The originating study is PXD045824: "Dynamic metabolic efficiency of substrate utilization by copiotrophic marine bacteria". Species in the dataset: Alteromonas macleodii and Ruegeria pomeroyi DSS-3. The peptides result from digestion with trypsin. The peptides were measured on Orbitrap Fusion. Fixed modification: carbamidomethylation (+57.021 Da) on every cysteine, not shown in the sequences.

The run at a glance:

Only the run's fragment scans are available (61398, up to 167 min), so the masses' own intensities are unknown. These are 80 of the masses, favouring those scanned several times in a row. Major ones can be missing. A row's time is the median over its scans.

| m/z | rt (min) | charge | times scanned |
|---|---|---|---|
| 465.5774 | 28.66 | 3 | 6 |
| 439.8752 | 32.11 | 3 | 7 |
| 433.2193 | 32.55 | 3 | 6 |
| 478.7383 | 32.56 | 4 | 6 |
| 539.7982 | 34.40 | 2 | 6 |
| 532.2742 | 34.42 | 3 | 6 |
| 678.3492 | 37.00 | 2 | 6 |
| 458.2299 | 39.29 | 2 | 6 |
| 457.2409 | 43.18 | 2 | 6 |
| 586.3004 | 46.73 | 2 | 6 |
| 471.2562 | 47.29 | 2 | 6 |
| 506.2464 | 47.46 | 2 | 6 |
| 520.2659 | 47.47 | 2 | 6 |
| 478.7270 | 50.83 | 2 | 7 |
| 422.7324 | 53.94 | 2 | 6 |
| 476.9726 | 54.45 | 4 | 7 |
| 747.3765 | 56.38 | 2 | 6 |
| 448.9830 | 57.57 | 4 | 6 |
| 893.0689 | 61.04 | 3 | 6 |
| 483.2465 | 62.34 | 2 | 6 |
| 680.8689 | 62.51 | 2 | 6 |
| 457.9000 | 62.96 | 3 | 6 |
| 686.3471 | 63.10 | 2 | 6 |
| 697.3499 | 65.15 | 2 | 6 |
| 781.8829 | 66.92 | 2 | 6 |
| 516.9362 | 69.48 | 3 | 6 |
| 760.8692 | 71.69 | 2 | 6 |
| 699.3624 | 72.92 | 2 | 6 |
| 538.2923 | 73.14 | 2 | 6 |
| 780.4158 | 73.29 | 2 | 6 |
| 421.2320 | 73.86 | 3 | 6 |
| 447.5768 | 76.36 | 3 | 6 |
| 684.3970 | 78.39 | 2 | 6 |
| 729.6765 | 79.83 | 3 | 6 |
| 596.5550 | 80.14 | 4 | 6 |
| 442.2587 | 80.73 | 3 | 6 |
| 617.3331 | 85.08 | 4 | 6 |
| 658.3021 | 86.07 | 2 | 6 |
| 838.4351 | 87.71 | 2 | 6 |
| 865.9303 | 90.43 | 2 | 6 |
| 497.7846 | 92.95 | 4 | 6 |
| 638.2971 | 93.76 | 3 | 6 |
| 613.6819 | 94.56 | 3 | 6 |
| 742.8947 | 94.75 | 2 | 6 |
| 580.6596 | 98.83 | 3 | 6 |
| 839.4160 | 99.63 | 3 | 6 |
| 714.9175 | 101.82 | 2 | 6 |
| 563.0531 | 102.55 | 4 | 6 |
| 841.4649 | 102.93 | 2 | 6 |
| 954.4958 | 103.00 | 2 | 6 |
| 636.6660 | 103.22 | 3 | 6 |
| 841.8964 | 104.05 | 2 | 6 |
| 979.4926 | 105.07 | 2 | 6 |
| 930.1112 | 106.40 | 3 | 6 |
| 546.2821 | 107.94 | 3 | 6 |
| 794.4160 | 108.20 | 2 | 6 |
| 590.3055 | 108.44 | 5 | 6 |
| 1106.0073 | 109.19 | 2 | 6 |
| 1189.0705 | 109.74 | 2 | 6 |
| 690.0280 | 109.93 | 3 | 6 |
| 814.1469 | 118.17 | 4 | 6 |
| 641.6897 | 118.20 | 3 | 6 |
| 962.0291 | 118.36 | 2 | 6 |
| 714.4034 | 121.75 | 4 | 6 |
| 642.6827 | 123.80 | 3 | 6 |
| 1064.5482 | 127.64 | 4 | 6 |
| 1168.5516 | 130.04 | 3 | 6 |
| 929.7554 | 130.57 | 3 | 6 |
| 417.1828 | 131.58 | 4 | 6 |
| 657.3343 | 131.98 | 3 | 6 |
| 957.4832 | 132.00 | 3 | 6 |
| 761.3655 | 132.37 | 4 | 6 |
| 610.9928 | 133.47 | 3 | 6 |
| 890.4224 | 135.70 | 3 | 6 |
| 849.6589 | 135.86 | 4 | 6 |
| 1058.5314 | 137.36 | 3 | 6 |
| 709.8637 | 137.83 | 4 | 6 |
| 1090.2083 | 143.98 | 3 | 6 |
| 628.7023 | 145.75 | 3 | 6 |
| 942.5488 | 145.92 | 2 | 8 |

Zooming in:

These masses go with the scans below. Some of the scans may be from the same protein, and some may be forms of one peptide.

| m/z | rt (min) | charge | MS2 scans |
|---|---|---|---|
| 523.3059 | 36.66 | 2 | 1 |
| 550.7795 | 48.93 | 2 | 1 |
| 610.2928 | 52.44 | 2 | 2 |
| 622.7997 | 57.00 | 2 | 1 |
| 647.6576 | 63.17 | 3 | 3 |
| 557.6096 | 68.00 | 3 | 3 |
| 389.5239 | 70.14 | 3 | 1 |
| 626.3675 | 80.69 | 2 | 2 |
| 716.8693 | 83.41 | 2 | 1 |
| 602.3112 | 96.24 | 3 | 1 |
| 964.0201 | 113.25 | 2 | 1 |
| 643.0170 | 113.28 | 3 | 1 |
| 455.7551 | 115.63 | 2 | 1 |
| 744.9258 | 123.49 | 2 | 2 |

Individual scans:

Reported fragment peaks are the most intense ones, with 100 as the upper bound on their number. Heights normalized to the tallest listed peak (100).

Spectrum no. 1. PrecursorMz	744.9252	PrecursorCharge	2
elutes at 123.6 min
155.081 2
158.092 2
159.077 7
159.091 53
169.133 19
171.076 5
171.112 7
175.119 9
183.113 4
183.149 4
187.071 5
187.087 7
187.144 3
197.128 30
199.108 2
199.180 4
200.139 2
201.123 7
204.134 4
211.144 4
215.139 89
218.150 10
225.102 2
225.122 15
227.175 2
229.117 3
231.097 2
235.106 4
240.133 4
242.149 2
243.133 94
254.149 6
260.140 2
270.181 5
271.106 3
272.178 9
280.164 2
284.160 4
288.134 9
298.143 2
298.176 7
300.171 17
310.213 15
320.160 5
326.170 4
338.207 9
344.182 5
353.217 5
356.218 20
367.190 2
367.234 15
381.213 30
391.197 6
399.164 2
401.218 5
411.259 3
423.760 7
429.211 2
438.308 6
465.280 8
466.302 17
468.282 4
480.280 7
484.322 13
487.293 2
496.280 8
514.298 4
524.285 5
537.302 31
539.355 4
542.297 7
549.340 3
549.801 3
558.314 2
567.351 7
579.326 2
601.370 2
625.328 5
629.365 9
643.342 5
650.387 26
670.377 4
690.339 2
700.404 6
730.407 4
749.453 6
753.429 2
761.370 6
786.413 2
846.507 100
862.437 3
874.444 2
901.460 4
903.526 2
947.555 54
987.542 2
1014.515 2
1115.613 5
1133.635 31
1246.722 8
First choice: ELLWTPVIGVYAK (high, 99%)
Peaks accounted for: 218.150 (y2), 381.213 (y3), 480.280 (y4), 537.302 (y5), 650.387 (y6), 749.453 (y7), 846.507 (y8), 423.760 (y8^2+), 947.555 (y9), 1133.635 (y10), 1246.722 (y11), 243.133 (b2), 356.218 (b3), 542.297 (b4), 643.342 (b5), 200.139 (y2-H2O), 201.123 (y2-NH3), 465.280 (y9-H2O^2+), 1115.613 (y10-H2O), 558.314 (y10-H2O^2+), 225.122 (b2-H2O), 338.207 (b3-H2O), 524.285 (b4-H2O), 625.328 (b5-H2O), 215.139 (a2), 169.133 (int. PV-CO), 171.112 (int. IG), 197.128 (int. PV), 199.108 (int. TP), 199.180 (int. LL-CO), 227.175 (int. LL), 235.106 (int. YA), 260.140 (int. WT-CO), 270.181 (int. VIG), 280.164 (int. TPV-H2O), 288.134 (int. WT), 298.176 (int. TPV), 300.171 (int. LW), 310.213 (int. PVI), 320.160 (int. GVY), 367.234 (int. PVIG), 391.197 (int. GVYA), 401.218 (int. LWT), 411.259 (int. TPVI), 466.302 (int. PVIGV), 629.365 (int. PVIGVY), 159.091 (imm(W))

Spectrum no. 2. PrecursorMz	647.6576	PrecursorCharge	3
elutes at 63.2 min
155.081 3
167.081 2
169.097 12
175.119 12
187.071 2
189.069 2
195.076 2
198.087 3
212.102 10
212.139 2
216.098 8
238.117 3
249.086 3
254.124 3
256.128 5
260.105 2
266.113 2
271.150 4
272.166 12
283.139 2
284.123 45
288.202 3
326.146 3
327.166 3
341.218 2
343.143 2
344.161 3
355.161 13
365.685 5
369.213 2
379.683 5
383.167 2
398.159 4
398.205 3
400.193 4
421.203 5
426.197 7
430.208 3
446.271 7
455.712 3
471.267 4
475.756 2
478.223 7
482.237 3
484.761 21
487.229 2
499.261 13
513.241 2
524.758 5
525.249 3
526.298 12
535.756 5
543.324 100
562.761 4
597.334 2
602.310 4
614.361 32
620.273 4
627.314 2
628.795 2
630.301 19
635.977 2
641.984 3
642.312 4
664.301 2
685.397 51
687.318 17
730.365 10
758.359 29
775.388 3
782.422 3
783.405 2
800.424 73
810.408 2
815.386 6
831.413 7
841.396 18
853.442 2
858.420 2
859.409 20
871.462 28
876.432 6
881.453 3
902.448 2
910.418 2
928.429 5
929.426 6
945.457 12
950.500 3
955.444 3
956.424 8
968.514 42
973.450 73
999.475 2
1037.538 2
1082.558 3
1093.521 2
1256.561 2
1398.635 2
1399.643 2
First choice: NREVMGATNPADAAPGTIR (high, 99%)
Peaks accounted for: 175.119 (y1), 288.202 (y2), 446.271 (y4), 543.324 (y5), 272.166 (y5^2+), 614.361 (y6), 685.397 (y7), 800.424 (y8), 871.462 (y9), 968.514 (y10), 484.761 (y10^2+), 1082.558 (y11), 271.150 (b2), 400.193 (b3), 499.261 (b4), 630.301 (b5), 687.318 (b6), 344.161 (b6^2+), 758.359 (b7), 379.683 (b7^2+), 859.409 (b8), 430.208 (b8^2+), 973.450 (b9), 487.229 (b9^2+), 535.756 (b10^2+), 1256.561 (b12), 664.301 (b13^2+), 1398.635 (b14), 526.298 (y5-NH3), 597.334 (y6-NH3), 783.405 (y8-NH3), 950.500 (y10-H2O), 475.756 (y10-H2O^2+), 254.124 (b2-NH3), 383.167 (b3-NH3), 482.237 (b4-NH3), 841.396 (b8-H2O), 421.203 (b8-H2O^2+), 955.444 (b9-H2O), 956.424 (b9-NH3), 478.223 (b9-H2O^2+), 562.761 (b11-NH3^2+), 620.273 (b12-NH3^2+), 471.267 (a4), 602.310 (a5), 730.365 (a7), 831.413 (a8), 945.457 (a9), 641.984 (parent-NH3^3+), 155.081 (int. PG), 169.097 (int. PA), 187.071 (int. AD), 189.069 (int. MG), 198.087 (int. TN-H2O), 212.102 (int. NP), 216.098 (int. TN), 238.117 (int. PGT-H2O), 256.128 (int. PGT), 260.105 (int. MGA), 283.139 (int. NPA), 284.123 (int. PAD), 327.166 (int. APGT), 355.161 (int. PADA), 369.213 (int. PGTI), 426.197 (int. PADAA), 1399.643 (b14 iso1)

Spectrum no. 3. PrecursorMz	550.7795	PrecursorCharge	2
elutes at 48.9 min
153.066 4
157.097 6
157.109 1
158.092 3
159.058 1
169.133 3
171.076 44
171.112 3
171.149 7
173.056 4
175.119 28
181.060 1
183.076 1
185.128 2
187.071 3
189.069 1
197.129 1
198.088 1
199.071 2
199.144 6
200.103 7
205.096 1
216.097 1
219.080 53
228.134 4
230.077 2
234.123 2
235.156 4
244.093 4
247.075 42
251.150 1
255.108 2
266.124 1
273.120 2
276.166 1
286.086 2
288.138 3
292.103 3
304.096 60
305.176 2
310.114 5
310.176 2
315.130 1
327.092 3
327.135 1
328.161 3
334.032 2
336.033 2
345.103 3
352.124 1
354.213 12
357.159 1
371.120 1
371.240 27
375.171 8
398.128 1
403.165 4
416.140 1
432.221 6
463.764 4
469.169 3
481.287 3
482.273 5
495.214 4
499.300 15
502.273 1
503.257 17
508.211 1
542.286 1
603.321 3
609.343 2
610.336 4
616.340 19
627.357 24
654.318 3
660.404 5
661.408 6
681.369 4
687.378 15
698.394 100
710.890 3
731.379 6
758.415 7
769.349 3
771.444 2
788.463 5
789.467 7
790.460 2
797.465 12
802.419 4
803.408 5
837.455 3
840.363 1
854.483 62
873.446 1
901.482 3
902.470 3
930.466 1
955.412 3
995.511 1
First choice: DMGVAQQPVR (high, 99%)
Peaks accounted for: 175.119 (y1), 371.240 (y3), 499.300 (y4), 627.357 (y5), 698.394 (y6), 797.465 (y7), 854.483 (y8), 247.075 (b2), 304.096 (b3), 403.165 (b4), 157.109 (y1-H2O), 158.092 (y1-NH3), 354.213 (y3-NH3), 481.287 (y4-H2O), 482.273 (y4-NH3), 610.336 (y5-NH3), 681.369 (y6-NH3), 837.455 (y8-NH3), 286.086 (b3-H2O), 219.080 (a2), 375.171 (a4), 157.097 (int. GV), 169.133 (int. PV-CO), 171.112 (int. VA), 189.069 (int. MG), 197.129 (int. PV), 200.103 (int. AQ), 228.134 (int. GVA), 288.138 (int. MGV), 328.161 (int. AQQ)
Another precursor seems to contribute: GDGDAALAAADR [z=2] - 173.056 (b2), 230.077 (b3), 345.103 (b4), 416.140 (b5), 432.221 (y4), 503.257 (y5), 616.340 (y6), 687.378 (y7), 758.415 (y8), 873.446 (y9), 930.466 (y10)

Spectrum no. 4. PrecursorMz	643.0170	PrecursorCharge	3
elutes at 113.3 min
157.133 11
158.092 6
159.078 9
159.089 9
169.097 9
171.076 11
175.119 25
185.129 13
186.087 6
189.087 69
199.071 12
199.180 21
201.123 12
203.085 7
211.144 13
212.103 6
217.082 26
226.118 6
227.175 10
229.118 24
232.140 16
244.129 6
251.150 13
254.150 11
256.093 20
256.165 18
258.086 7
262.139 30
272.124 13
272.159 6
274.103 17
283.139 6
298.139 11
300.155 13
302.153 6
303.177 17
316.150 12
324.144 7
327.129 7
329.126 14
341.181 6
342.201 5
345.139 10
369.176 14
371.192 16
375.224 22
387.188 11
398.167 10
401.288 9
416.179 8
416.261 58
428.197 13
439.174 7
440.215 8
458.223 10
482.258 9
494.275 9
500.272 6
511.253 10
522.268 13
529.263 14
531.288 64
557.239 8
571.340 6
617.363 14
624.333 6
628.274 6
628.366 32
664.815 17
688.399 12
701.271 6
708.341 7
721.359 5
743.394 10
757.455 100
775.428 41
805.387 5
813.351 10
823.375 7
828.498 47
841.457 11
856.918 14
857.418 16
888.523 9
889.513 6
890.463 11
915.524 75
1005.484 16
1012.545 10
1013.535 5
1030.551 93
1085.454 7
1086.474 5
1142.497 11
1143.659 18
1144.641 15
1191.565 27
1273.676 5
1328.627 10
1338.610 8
First choice: LIPCAVEAGQISATDLLR (fairly high, 90%)
Peaks accounted for: 175.119 (y1), 401.288 (y3), 617.363 (y5), 688.399 (y6), 775.428 (y7), 888.523 (y8), 1144.641 (y11), 1273.676 (y12), 227.175 (b2), 158.092 (y1-NH3), 500.272 (y9-NH3^2+), 199.180 (a2)

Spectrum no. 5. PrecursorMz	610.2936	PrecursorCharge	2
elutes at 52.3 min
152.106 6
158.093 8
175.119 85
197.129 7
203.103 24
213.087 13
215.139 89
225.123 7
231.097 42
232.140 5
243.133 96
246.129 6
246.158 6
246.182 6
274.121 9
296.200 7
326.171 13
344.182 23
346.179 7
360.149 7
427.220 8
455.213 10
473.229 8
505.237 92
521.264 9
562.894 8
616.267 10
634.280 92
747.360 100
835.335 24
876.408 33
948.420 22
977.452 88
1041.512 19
First choice: LETEIEGASDR (high, 99%)
Peaks accounted for: 175.119 (y1), 505.237 (y5), 634.280 (y6), 747.360 (y7), 876.408 (y8), 977.452 (y9), 243.133 (b2), 344.182 (b3), 473.229 (b4), 158.093 (y1-NH3), 360.149 (y3-NH3), 616.267 (y6-H2O), 225.123 (b2-H2O), 326.171 (b3-H2O), 455.213 (b4-H2O), 215.139 (a2), 203.103 (int. ET-CO), 213.087 (int. ET-H2O), 231.097 (int. ET)

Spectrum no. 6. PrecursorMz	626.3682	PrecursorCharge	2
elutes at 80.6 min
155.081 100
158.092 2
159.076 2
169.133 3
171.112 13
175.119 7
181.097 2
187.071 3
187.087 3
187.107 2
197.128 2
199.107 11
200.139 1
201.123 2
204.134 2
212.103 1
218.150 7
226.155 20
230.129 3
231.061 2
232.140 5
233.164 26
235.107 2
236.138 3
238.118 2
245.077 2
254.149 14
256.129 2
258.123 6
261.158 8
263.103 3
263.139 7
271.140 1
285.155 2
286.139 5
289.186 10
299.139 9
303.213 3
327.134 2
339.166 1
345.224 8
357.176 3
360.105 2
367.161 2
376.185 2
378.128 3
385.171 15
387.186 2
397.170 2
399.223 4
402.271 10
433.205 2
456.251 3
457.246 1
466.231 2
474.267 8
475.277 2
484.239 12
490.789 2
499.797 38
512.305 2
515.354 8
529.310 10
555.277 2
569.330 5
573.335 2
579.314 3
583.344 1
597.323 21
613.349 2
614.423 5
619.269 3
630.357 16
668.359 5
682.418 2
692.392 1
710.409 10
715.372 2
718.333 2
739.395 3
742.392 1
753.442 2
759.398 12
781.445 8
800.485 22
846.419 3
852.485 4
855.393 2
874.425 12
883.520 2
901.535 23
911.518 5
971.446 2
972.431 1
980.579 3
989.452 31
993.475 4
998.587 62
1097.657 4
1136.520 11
First choice: GPVPTGEVLIAAK (high, 99%)
Peaks accounted for: 218.150 (y2), 289.186 (y3), 402.271 (y4), 515.354 (y5), 614.423 (y6), 800.485 (y8), 901.535 (y9), 998.587 (y10), 499.797 (y10^2+), 1097.657 (y11), 155.081 (b2), 254.149 (b3), 200.139 (y2-H2O), 201.123 (y2-NH3), 883.520 (y9-H2O), 980.579 (y10-H2O), 490.789 (y10-H2O^2+), 236.138 (b3-H2O), 226.155 (a3), 159.076 (int. TG), 169.133 (int. PV-CO), 171.112 (int. PT-CO), 181.097 (int. PT-H2O), 187.071 (int. GE), 197.128 (int. PV), 199.107 (int. PT), 238.118 (int. PTG-H2O), 256.129 (int. PTG), 286.139 (int. GEV), 385.171 (int. PTGE), 387.186 (int. TGEV), 399.223 (int. GEVL), 484.239 (int. PTGEV), 597.323 (int. PTGEVL)
Another precursor seems to contribute: IFDDEGVEIGR [z=2] - 175.119 (y1), 232.140 (y2), 261.158 (b2), 345.224 (y3), 376.185 (b3), 474.267 (y4), 573.335 (y5), 630.357 (y6), 759.398 (y7), 874.425 (y8), 989.452 (y9), 1136.520 (y10)

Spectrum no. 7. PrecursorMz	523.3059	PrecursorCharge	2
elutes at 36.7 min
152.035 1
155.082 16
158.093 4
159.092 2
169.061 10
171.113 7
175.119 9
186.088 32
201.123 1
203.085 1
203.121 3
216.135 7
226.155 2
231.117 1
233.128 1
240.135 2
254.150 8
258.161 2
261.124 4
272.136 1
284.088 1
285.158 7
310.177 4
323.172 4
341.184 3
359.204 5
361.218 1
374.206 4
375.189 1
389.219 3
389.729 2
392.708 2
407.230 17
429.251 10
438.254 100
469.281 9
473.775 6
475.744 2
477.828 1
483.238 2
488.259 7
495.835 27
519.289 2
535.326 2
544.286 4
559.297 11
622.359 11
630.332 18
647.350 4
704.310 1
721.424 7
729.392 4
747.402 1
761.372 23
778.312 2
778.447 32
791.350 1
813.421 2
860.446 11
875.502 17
First choice: VAPGVSKPYK (high, 99%)
Peaks accounted for: 310.177 (y2), 407.230 (y3), 535.326 (y4), 622.359 (y5), 721.424 (y6), 361.218 (y6^2+), 778.447 (y7), 389.729 (y7^2+), 875.502 (y8), 438.254 (y8^2+), 473.775 (y9^2+), 171.113 (b2), 389.219 (y3-H2O), 429.251 (y8-H2O^2+), 155.082 (int. PG), 216.135 (int. SK), 226.155 (int. KP), 233.128 (int. PY-CO), 254.150 (int. PGV), 261.124 (int. PY), 341.184 (int. PGVS), 469.281 (int. PGVSK)
Another precursor seems to contribute: GQVMAAAQNR [z=2] - 175.119 (y1), 186.088 (b2), 285.158 (b3), 488.259 (y4), 559.297 (y5), 630.332 (y6), 761.372 (y7), 860.446 (y8)

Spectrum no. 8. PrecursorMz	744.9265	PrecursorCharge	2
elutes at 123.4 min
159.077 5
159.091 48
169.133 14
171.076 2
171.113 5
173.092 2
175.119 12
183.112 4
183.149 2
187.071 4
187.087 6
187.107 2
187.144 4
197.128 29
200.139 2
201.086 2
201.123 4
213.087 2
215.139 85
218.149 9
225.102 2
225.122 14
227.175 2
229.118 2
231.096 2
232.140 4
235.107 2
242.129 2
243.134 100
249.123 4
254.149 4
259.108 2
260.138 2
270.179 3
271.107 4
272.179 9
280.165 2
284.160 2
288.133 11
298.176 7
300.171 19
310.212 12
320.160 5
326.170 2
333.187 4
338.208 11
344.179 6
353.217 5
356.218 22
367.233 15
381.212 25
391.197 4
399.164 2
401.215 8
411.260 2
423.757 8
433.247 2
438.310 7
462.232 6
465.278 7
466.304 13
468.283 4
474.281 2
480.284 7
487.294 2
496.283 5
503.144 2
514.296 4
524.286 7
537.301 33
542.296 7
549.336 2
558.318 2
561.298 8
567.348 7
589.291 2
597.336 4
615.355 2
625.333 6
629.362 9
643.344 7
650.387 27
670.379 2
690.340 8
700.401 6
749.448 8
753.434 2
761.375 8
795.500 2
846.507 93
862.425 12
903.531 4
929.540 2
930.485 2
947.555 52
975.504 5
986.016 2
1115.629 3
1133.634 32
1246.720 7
The same precursor as scan 1 and at about the same time. The peaks in common include scan 1's y5, y6, y7, y8, y8^2+, y9, y10 and y11.
First choice: ELLWTPVIGVYAK (high, 99%)
Peaks accounted for: 218.149 (y2), 381.212 (y3), 480.284 (y4), 537.301 (y5), 650.387 (y6), 749.448 (y7), 846.507 (y8), 423.757 (y8^2+), 947.555 (y9), 474.281 (y9^2+), 1133.634 (y10), 1246.720 (y11), 243.134 (b2), 356.218 (b3), 542.296 (b4), 643.344 (b5), 200.139 (y2-H2O), 201.123 (y2-NH3), 929.540 (y9-H2O), 465.278 (y9-H2O^2+), 1115.629 (y10-H2O), 558.318 (y10-H2O^2+), 225.122 (b2-H2O), 338.208 (b3-H2O), 524.286 (b4-H2O), 625.333 (b5-H2O), 215.139 (a2), 169.133 (int. PV-CO), 171.113 (int. IG), 197.128 (int. PV), 227.175 (int. LL), 235.107 (int. YA), 260.138 (int. WT-CO), 270.179 (int. VIG), 280.165 (int. TPV-H2O), 288.133 (int. WT), 298.176 (int. TPV), 300.171 (int. LW), 310.212 (int. PVI), 320.160 (int. GVY), 367.233 (int. PVIG), 391.197 (int. GVYA), 401.215 (int. LWT), 411.260 (int. TPVI), 433.247 (int. IGVY), 466.304 (int. PVIGV), 629.362 (int. PVIGVY), 159.091 (imm(W))

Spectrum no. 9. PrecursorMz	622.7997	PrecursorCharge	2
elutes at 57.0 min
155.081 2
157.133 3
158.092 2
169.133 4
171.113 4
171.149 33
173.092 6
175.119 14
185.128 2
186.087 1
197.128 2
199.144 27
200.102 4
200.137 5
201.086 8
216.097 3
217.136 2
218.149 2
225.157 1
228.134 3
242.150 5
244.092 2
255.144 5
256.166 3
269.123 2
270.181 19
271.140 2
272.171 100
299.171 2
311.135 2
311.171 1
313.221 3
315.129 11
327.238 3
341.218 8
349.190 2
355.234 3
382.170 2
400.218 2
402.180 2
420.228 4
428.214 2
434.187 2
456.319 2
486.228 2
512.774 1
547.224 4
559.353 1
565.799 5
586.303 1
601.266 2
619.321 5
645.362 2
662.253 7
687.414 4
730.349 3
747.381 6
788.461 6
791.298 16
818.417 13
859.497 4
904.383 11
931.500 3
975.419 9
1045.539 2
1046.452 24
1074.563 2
First choice: VVAAIEDCDPR (high, 99%)
Peaks accounted for: 175.119 (y1), 272.171 (y2), 547.224 (y4), 662.253 (y5), 791.298 (y6), 904.383 (y7), 975.419 (y8), 1046.452 (y9), 199.144 (b2), 270.181 (b3), 341.218 (b4), 158.092 (y1-NH3), 255.144 (y2-NH3), 171.149 (a2), 313.221 (a4), 157.133 (int. AI-CO), 171.113 (int. VA), 185.128 (int. AI), 242.150 (int. VAA), 256.166 (int. AAI), 355.234 (int. VAAI)
Another precursor seems to contribute: AENLAQAQAMAK [z=2] - 201.086 (b2), 218.149 (y2), 315.129 (b3), 349.190 (y3), 420.228 (y4), 428.214 (b4), 619.321 (y6), 747.381 (y7), 818.417 (y8), 931.500 (y9), 1045.539 (y10)

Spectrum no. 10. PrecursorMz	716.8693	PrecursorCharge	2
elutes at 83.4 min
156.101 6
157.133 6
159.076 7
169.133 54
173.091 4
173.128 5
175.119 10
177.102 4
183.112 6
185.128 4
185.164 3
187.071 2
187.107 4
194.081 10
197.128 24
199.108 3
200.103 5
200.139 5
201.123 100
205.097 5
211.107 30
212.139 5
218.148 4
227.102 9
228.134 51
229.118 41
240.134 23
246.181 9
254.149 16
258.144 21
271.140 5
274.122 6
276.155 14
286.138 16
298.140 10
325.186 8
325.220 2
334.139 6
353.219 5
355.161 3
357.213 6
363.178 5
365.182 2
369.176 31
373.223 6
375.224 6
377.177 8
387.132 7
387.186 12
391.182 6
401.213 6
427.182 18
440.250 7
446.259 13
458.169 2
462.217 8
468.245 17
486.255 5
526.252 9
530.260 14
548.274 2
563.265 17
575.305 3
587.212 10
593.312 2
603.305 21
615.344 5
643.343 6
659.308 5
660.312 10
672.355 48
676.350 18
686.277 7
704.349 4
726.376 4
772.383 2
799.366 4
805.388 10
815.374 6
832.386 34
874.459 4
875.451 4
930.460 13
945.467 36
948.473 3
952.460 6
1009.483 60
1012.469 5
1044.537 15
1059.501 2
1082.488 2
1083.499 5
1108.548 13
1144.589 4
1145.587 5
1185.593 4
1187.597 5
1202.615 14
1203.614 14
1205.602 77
First choice: VQPVGFELTADEK (high, 99%)
Peaks accounted for: 276.155 (y2), 391.182 (y3), 462.217 (y4), 563.265 (y5), 676.350 (y6), 805.388 (y7), 952.460 (y8), 1009.483 (y9), 1108.548 (y10), 1205.602 (y11), 603.305 (y11^2+), 228.134 (b2), 325.186 (b3), 258.144 (y2-H2O), 1187.597 (y11-H2O), 211.107 (b2-NH3), 200.139 (a2), 254.149 (int. PVG), 334.139 (int. GFE), 530.260 (int. PVGFE), 643.343 (int. PVGFEL)

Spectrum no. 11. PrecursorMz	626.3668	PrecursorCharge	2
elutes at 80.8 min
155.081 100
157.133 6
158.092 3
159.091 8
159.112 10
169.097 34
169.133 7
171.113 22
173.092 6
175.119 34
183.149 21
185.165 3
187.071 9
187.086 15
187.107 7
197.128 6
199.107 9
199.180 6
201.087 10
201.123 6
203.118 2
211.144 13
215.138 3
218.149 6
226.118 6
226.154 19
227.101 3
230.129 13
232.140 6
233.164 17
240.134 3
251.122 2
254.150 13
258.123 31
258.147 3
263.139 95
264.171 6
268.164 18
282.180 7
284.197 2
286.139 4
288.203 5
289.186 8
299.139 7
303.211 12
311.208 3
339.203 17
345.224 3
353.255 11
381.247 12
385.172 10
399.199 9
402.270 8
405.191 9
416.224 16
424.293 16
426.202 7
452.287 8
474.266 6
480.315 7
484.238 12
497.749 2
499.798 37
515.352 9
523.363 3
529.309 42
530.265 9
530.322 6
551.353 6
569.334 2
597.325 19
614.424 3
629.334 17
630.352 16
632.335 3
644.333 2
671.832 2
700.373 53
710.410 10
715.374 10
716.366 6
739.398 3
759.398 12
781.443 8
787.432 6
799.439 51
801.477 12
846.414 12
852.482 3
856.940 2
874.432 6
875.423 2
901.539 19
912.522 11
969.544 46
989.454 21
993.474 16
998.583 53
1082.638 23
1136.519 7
Same precursor as scan 6 and at about the same time. The peaks in common include that scan's y2, y3, y4, y5, y6, y9, y10 and y10^2+.
First choice: GPVPTGEVLIAAK (fairly high, 95%)
Peaks accounted for: 218.149 (y2), 289.186 (y3), 402.270 (y4), 515.352 (y5), 614.424 (y6), 901.539 (y9), 998.583 (y10), 499.798 (y10^2+), 155.081 (b2), 254.150 (b3), 201.123 (y2-NH3), 226.154 (a3), 286.139 (int. GEV), 385.172 (int. PTGE), 484.238 (int. PTGEV), 597.325 (int. PTGEVL)
Another precursor seems to contribute: APLGLVAVNPGSR [z=2] - 169.097 (b2), 175.119 (y1), 282.180 (b3), 339.203 (b4), 416.224 (y4), 452.287 (b5), 530.265 (y5), 551.353 (b6), 629.334 (y6), 700.373 (y7), 799.439 (y8), 912.522 (y9), 969.544 (y10)

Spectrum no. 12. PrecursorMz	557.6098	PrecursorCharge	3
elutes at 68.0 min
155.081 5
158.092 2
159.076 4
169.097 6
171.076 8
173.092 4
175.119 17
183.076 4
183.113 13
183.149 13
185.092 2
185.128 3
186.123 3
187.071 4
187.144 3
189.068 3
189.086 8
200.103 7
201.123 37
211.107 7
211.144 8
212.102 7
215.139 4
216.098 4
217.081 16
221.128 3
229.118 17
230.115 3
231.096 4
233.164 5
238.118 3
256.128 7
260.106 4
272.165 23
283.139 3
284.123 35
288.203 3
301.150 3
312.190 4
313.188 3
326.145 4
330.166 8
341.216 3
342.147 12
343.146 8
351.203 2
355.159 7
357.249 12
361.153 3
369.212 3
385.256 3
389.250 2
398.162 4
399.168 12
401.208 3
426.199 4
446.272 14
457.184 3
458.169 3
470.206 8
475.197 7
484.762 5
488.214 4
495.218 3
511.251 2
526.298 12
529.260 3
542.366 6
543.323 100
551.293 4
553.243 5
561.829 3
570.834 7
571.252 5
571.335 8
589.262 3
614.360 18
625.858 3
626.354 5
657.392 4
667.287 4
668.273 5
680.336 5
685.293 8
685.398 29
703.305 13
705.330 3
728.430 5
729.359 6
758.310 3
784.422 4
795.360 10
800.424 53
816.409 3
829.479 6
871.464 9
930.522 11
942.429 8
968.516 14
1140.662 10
Relative to scan 2, this peptide measures about 270.14 Da lighter. The peaks in common include scan 2's y5, y5^2+, y6, y7, y8, y9, y10 and y10^2+. Shifted by that mass: that scan's b4 to 229.118 (b2 here), b7 to 488.214 (b5 here), b8 to 589.262 (b6 here), b9 to 703.305 (b7 here).
First choice: EVMGATNPADAAPGTIR (high, 99%)
Peaks accounted for: 175.119 (y1), 288.203 (y2), 389.250 (y3), 446.272 (y4), 543.323 (y5), 272.165 (y5^2+), 614.360 (y6), 685.398 (y7), 800.424 (y8), 871.464 (y9), 968.516 (y10), 484.762 (y10^2+), 229.118 (b2), 488.214 (b5), 589.262 (b6), 703.305 (b7), 158.092 (y1-NH3), 186.123 (y3-H2O^2+), 526.298 (y5-NH3), 211.107 (b2-H2O), 342.147 (b3-H2O), 399.168 (b4-H2O), 470.206 (b5-H2O), 571.252 (b6-H2O), 685.293 (b7-H2O), 201.123 (a2), 155.081 (int. PG), 159.076 (int. GT), 169.097 (int. PA), 173.092 (int. AT), 187.071 (int. AD), 187.144 (int. TI-CO), 189.068 (int. MG), 212.102 (int. NP), 215.139 (int. TI), 216.098 (int. TN), 230.115 (int. GAT), 238.118 (int. PGT-H2O), 256.128 (int. PGT), 260.106 (int. MGA), 283.139 (int. NPA), 284.123 (int. PAD), 355.159 (int. PADA), 361.153 (int. MGAT), 369.212 (int. PGTI), 426.199 (int. PADAA)
Another precursor seems to contribute: TDIAQPLTTADGKPLK [z=3] - 217.081 (b2), 330.166 (b3), 357.249 (y3), 529.260 (b5), 542.366 (y5), 657.392 (y6), 728.430 (y7), 829.479 (y8), 930.522 (y9), 1140.662 (y11)

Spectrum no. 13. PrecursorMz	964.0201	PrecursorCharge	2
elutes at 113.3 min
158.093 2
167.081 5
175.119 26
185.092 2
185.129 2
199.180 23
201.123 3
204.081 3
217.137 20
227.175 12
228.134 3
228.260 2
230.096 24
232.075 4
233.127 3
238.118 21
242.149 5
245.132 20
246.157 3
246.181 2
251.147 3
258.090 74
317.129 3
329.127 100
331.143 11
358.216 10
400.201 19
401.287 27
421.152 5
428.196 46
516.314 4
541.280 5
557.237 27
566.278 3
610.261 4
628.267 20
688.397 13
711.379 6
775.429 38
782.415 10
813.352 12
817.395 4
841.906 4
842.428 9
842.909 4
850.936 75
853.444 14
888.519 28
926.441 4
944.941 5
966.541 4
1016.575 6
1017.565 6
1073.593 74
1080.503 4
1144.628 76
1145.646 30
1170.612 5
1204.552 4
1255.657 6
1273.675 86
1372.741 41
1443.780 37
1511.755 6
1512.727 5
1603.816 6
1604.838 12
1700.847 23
Same neutral mass as scan 4, at another charge and at about the same time. Shared peaks include scan 4's b2, y1, y3, y6, y7, y8, y11 and y12.
First choice: LIPCAVEAGQISATDLLR (high, 99%)
Peaks accounted for: 175.119 (y1), 401.287 (y3), 516.314 (y4), 688.397 (y6), 775.429 (y7), 888.519 (y8), 1016.575 (y9), 1073.593 (y10), 1144.628 (y11), 1273.675 (y12), 1372.741 (y13), 1443.780 (y14), 1603.816 (y15), 850.936 (y16^2+), 227.175 (b2), 158.093 (y1-NH3), 1255.657 (y12-H2O), 842.428 (y16-NH3^2+), 199.180 (a2), 201.123 (int. IS), 204.081 (int. CA-CO), 230.096 (int. PC-CO), 232.075 (int. CA), 242.149 (int. QI), 258.090 (int. PC), 329.127 (int. PCA), 331.143 (int. CAV), 428.196 (int. PCAV), 557.237 (int. PCAVE)
Another precursor seems to contribute: MLILTCPYCGVAADETELAAGGEAHLK [z=3] - 245.132 (b2), 358.216 (b3), 711.379 (y7), 782.415 (y8), 966.541 (y10)

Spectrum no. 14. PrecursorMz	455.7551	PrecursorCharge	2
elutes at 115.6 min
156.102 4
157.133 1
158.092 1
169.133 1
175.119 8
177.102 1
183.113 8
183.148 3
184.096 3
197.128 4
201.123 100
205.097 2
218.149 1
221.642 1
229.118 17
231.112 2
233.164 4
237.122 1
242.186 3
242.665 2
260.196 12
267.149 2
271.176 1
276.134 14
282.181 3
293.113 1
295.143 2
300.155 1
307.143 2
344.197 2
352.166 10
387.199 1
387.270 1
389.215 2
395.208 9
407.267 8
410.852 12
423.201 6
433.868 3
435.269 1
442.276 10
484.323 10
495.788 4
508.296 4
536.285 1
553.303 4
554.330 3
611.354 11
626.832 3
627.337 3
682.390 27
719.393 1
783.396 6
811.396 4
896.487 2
First choice: DLAGFFLK (high, 99%)
Peaks accounted for: 260.196 (y2), 407.267 (y3), 554.330 (y4), 611.354 (y5), 682.390 (y6), 229.118 (b2), 300.155 (b3), 242.186 (y2-H2O), 201.123 (a2), 177.102 (int. GF-CO), 205.097 (int. GF), 267.149 (int. FF-CO), 276.134 (int. AGF), 295.143 (int. FF), 352.166 (int. GFF), 389.215 (int. LAGF), 423.201 (int. AGFF)

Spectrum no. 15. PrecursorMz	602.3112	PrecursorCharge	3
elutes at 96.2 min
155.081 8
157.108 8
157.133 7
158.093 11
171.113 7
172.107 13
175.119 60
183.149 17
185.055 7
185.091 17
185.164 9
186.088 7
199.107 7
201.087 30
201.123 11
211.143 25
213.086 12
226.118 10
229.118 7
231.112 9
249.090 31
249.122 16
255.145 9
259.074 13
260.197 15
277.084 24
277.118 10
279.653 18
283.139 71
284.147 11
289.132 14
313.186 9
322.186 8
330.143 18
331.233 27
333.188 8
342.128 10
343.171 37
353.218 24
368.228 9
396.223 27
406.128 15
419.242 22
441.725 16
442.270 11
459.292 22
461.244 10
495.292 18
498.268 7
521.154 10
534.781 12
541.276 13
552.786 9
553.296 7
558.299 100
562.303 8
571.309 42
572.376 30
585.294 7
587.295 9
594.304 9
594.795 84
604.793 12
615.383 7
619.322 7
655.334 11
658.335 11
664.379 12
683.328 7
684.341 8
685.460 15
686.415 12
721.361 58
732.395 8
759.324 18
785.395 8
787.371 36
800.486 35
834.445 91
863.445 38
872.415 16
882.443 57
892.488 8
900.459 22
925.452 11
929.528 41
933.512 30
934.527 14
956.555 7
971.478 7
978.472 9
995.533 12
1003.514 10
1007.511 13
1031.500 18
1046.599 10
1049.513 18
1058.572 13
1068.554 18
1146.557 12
First choice: EFAEPGQLVIYPQGTR (high, 99%)
Peaks accounted for: 175.119 (y1), 333.188 (y3), 461.244 (y4), 558.299 (y5), 279.653 (y5^2+), 721.361 (y6), 834.445 (y7), 933.512 (y8), 1046.599 (y9), 277.118 (b2), 759.324 (b7), 872.415 (b8), 971.478 (b9), 157.108 (y1-H2O), 158.093 (y1-NH3), 541.276 (y5-NH3), 330.143 (b3-H2O), 249.122 (a2), 283.139 (int. PGQ), 396.223 (int. PGQL), 495.292 (int. PGQLV)
Another precursor seems to contribute: RADMLAELMR [z=2] - 343.171 (b3), 419.242 (y3), 587.295 (b5), 619.322 (y5), 658.335 (b6), 787.371 (b7), 863.445 (y7), 900.459 (b8), 978.472 (y8), 1031.500 (b9), 1049.513 (y9)

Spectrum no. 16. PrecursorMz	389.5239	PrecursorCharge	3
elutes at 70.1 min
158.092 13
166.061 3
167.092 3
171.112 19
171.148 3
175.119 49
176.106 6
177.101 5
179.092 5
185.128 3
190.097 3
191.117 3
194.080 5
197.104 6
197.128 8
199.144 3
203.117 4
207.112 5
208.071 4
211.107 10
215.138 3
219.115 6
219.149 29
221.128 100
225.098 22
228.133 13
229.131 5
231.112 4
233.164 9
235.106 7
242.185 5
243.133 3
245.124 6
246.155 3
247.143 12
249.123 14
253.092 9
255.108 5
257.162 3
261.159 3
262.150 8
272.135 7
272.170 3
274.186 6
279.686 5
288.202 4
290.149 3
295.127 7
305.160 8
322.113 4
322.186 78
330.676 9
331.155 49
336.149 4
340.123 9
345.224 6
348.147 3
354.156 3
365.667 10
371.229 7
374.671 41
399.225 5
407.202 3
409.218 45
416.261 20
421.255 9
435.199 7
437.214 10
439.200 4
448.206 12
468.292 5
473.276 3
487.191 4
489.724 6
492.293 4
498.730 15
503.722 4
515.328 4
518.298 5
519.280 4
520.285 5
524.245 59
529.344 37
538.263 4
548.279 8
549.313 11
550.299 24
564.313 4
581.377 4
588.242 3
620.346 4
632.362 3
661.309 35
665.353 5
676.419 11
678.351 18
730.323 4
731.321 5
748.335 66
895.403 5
First choice: GITFSHDFSR (high, 99%)
Peaks accounted for: 175.119 (y1), 262.150 (y2), 409.218 (y3), 524.245 (y4), 661.309 (y5), 331.155 (y5^2+), 748.335 (y6), 374.671 (y6^2+), 895.403 (y7), 448.206 (y7^2+), 498.730 (y8^2+), 171.112 (b2), 158.092 (y1-NH3), 245.124 (y2-NH3), 730.323 (y6-H2O), 365.667 (y6-H2O^2+), 439.200 (y7-H2O^2+), 489.724 (y8-H2O^2+), 322.113 (int. SHD-H2O), 340.123 (int. SHD), 487.191 (int. FSHD)

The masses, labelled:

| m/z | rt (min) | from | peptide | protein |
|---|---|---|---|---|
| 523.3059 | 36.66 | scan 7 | VAPGVSKPYK | Acyltransferase family protein (Q5LXD2) |
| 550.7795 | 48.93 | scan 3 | DMGVAQQPVR | ribD |
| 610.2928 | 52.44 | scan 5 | LETEIEGASDR | Acyltransferase family protein (Q5LXD2) |
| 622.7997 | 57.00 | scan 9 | VVAAIEDCDPR | ribD |
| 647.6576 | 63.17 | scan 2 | NREVMGATNPADAAPGTIR | ndk |
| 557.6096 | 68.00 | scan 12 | EVMGATNPADAAPGTIR | ndk |
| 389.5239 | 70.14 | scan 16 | GITFSHDFSR | YNCE-like beta-propeller domain-containing protein (Q5LTA1) |
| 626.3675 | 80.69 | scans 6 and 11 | GPVPTGEVLIAAK | Acyltransferase family protein (Q5LXD2) |
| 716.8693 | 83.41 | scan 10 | VQPVGFELTADEK | YNCE-like beta-propeller domain-containing protein (Q5LTA1) |
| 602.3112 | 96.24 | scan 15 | EFAEPGQLVIYPQGTR | Acyltransferase family protein (Q5LXD2) |
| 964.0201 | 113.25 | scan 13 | LIPCAVEAGQISATDLLR | ribD |
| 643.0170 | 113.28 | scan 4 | LIPCAVEAGQISATDLLR | ribD |
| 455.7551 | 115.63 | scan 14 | DLAGFFLK | ribD |
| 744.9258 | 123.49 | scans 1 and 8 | ELLWTPVIGVYAK | Acyltransferase family protein (Q5LXD2) |

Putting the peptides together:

- Scans 1, 5, 6, 7, 8, 11 and 15: 5 peptides of Acyltransferase family protein (SPO0339, Q5LXD2). These scans cover residues 64-76, 100-112, 138-163 and 221-231 of its 243 residues.
- Scans 2 and 12: 2 peptides of Nucleoside diphosphate kinase (ndk, Q5LQP4). These scans cover residues 86-104 of its 140 residues.
- Scans 3, 4, 9, 13 and 14: 4 peptides of Riboflavin biosynthesis protein RibD (ribD, Q5LSL3). These scans cover residues 98-108, 136-143, 210-219 and 266-283 of its 364 residues.
- Scans 10 and 16: 2 peptides of YNCE-like beta-propeller domain-containing protein (SPO1513, Q5LTA1). These scans cover residues 53-62 and 225-237 of its 318 residues.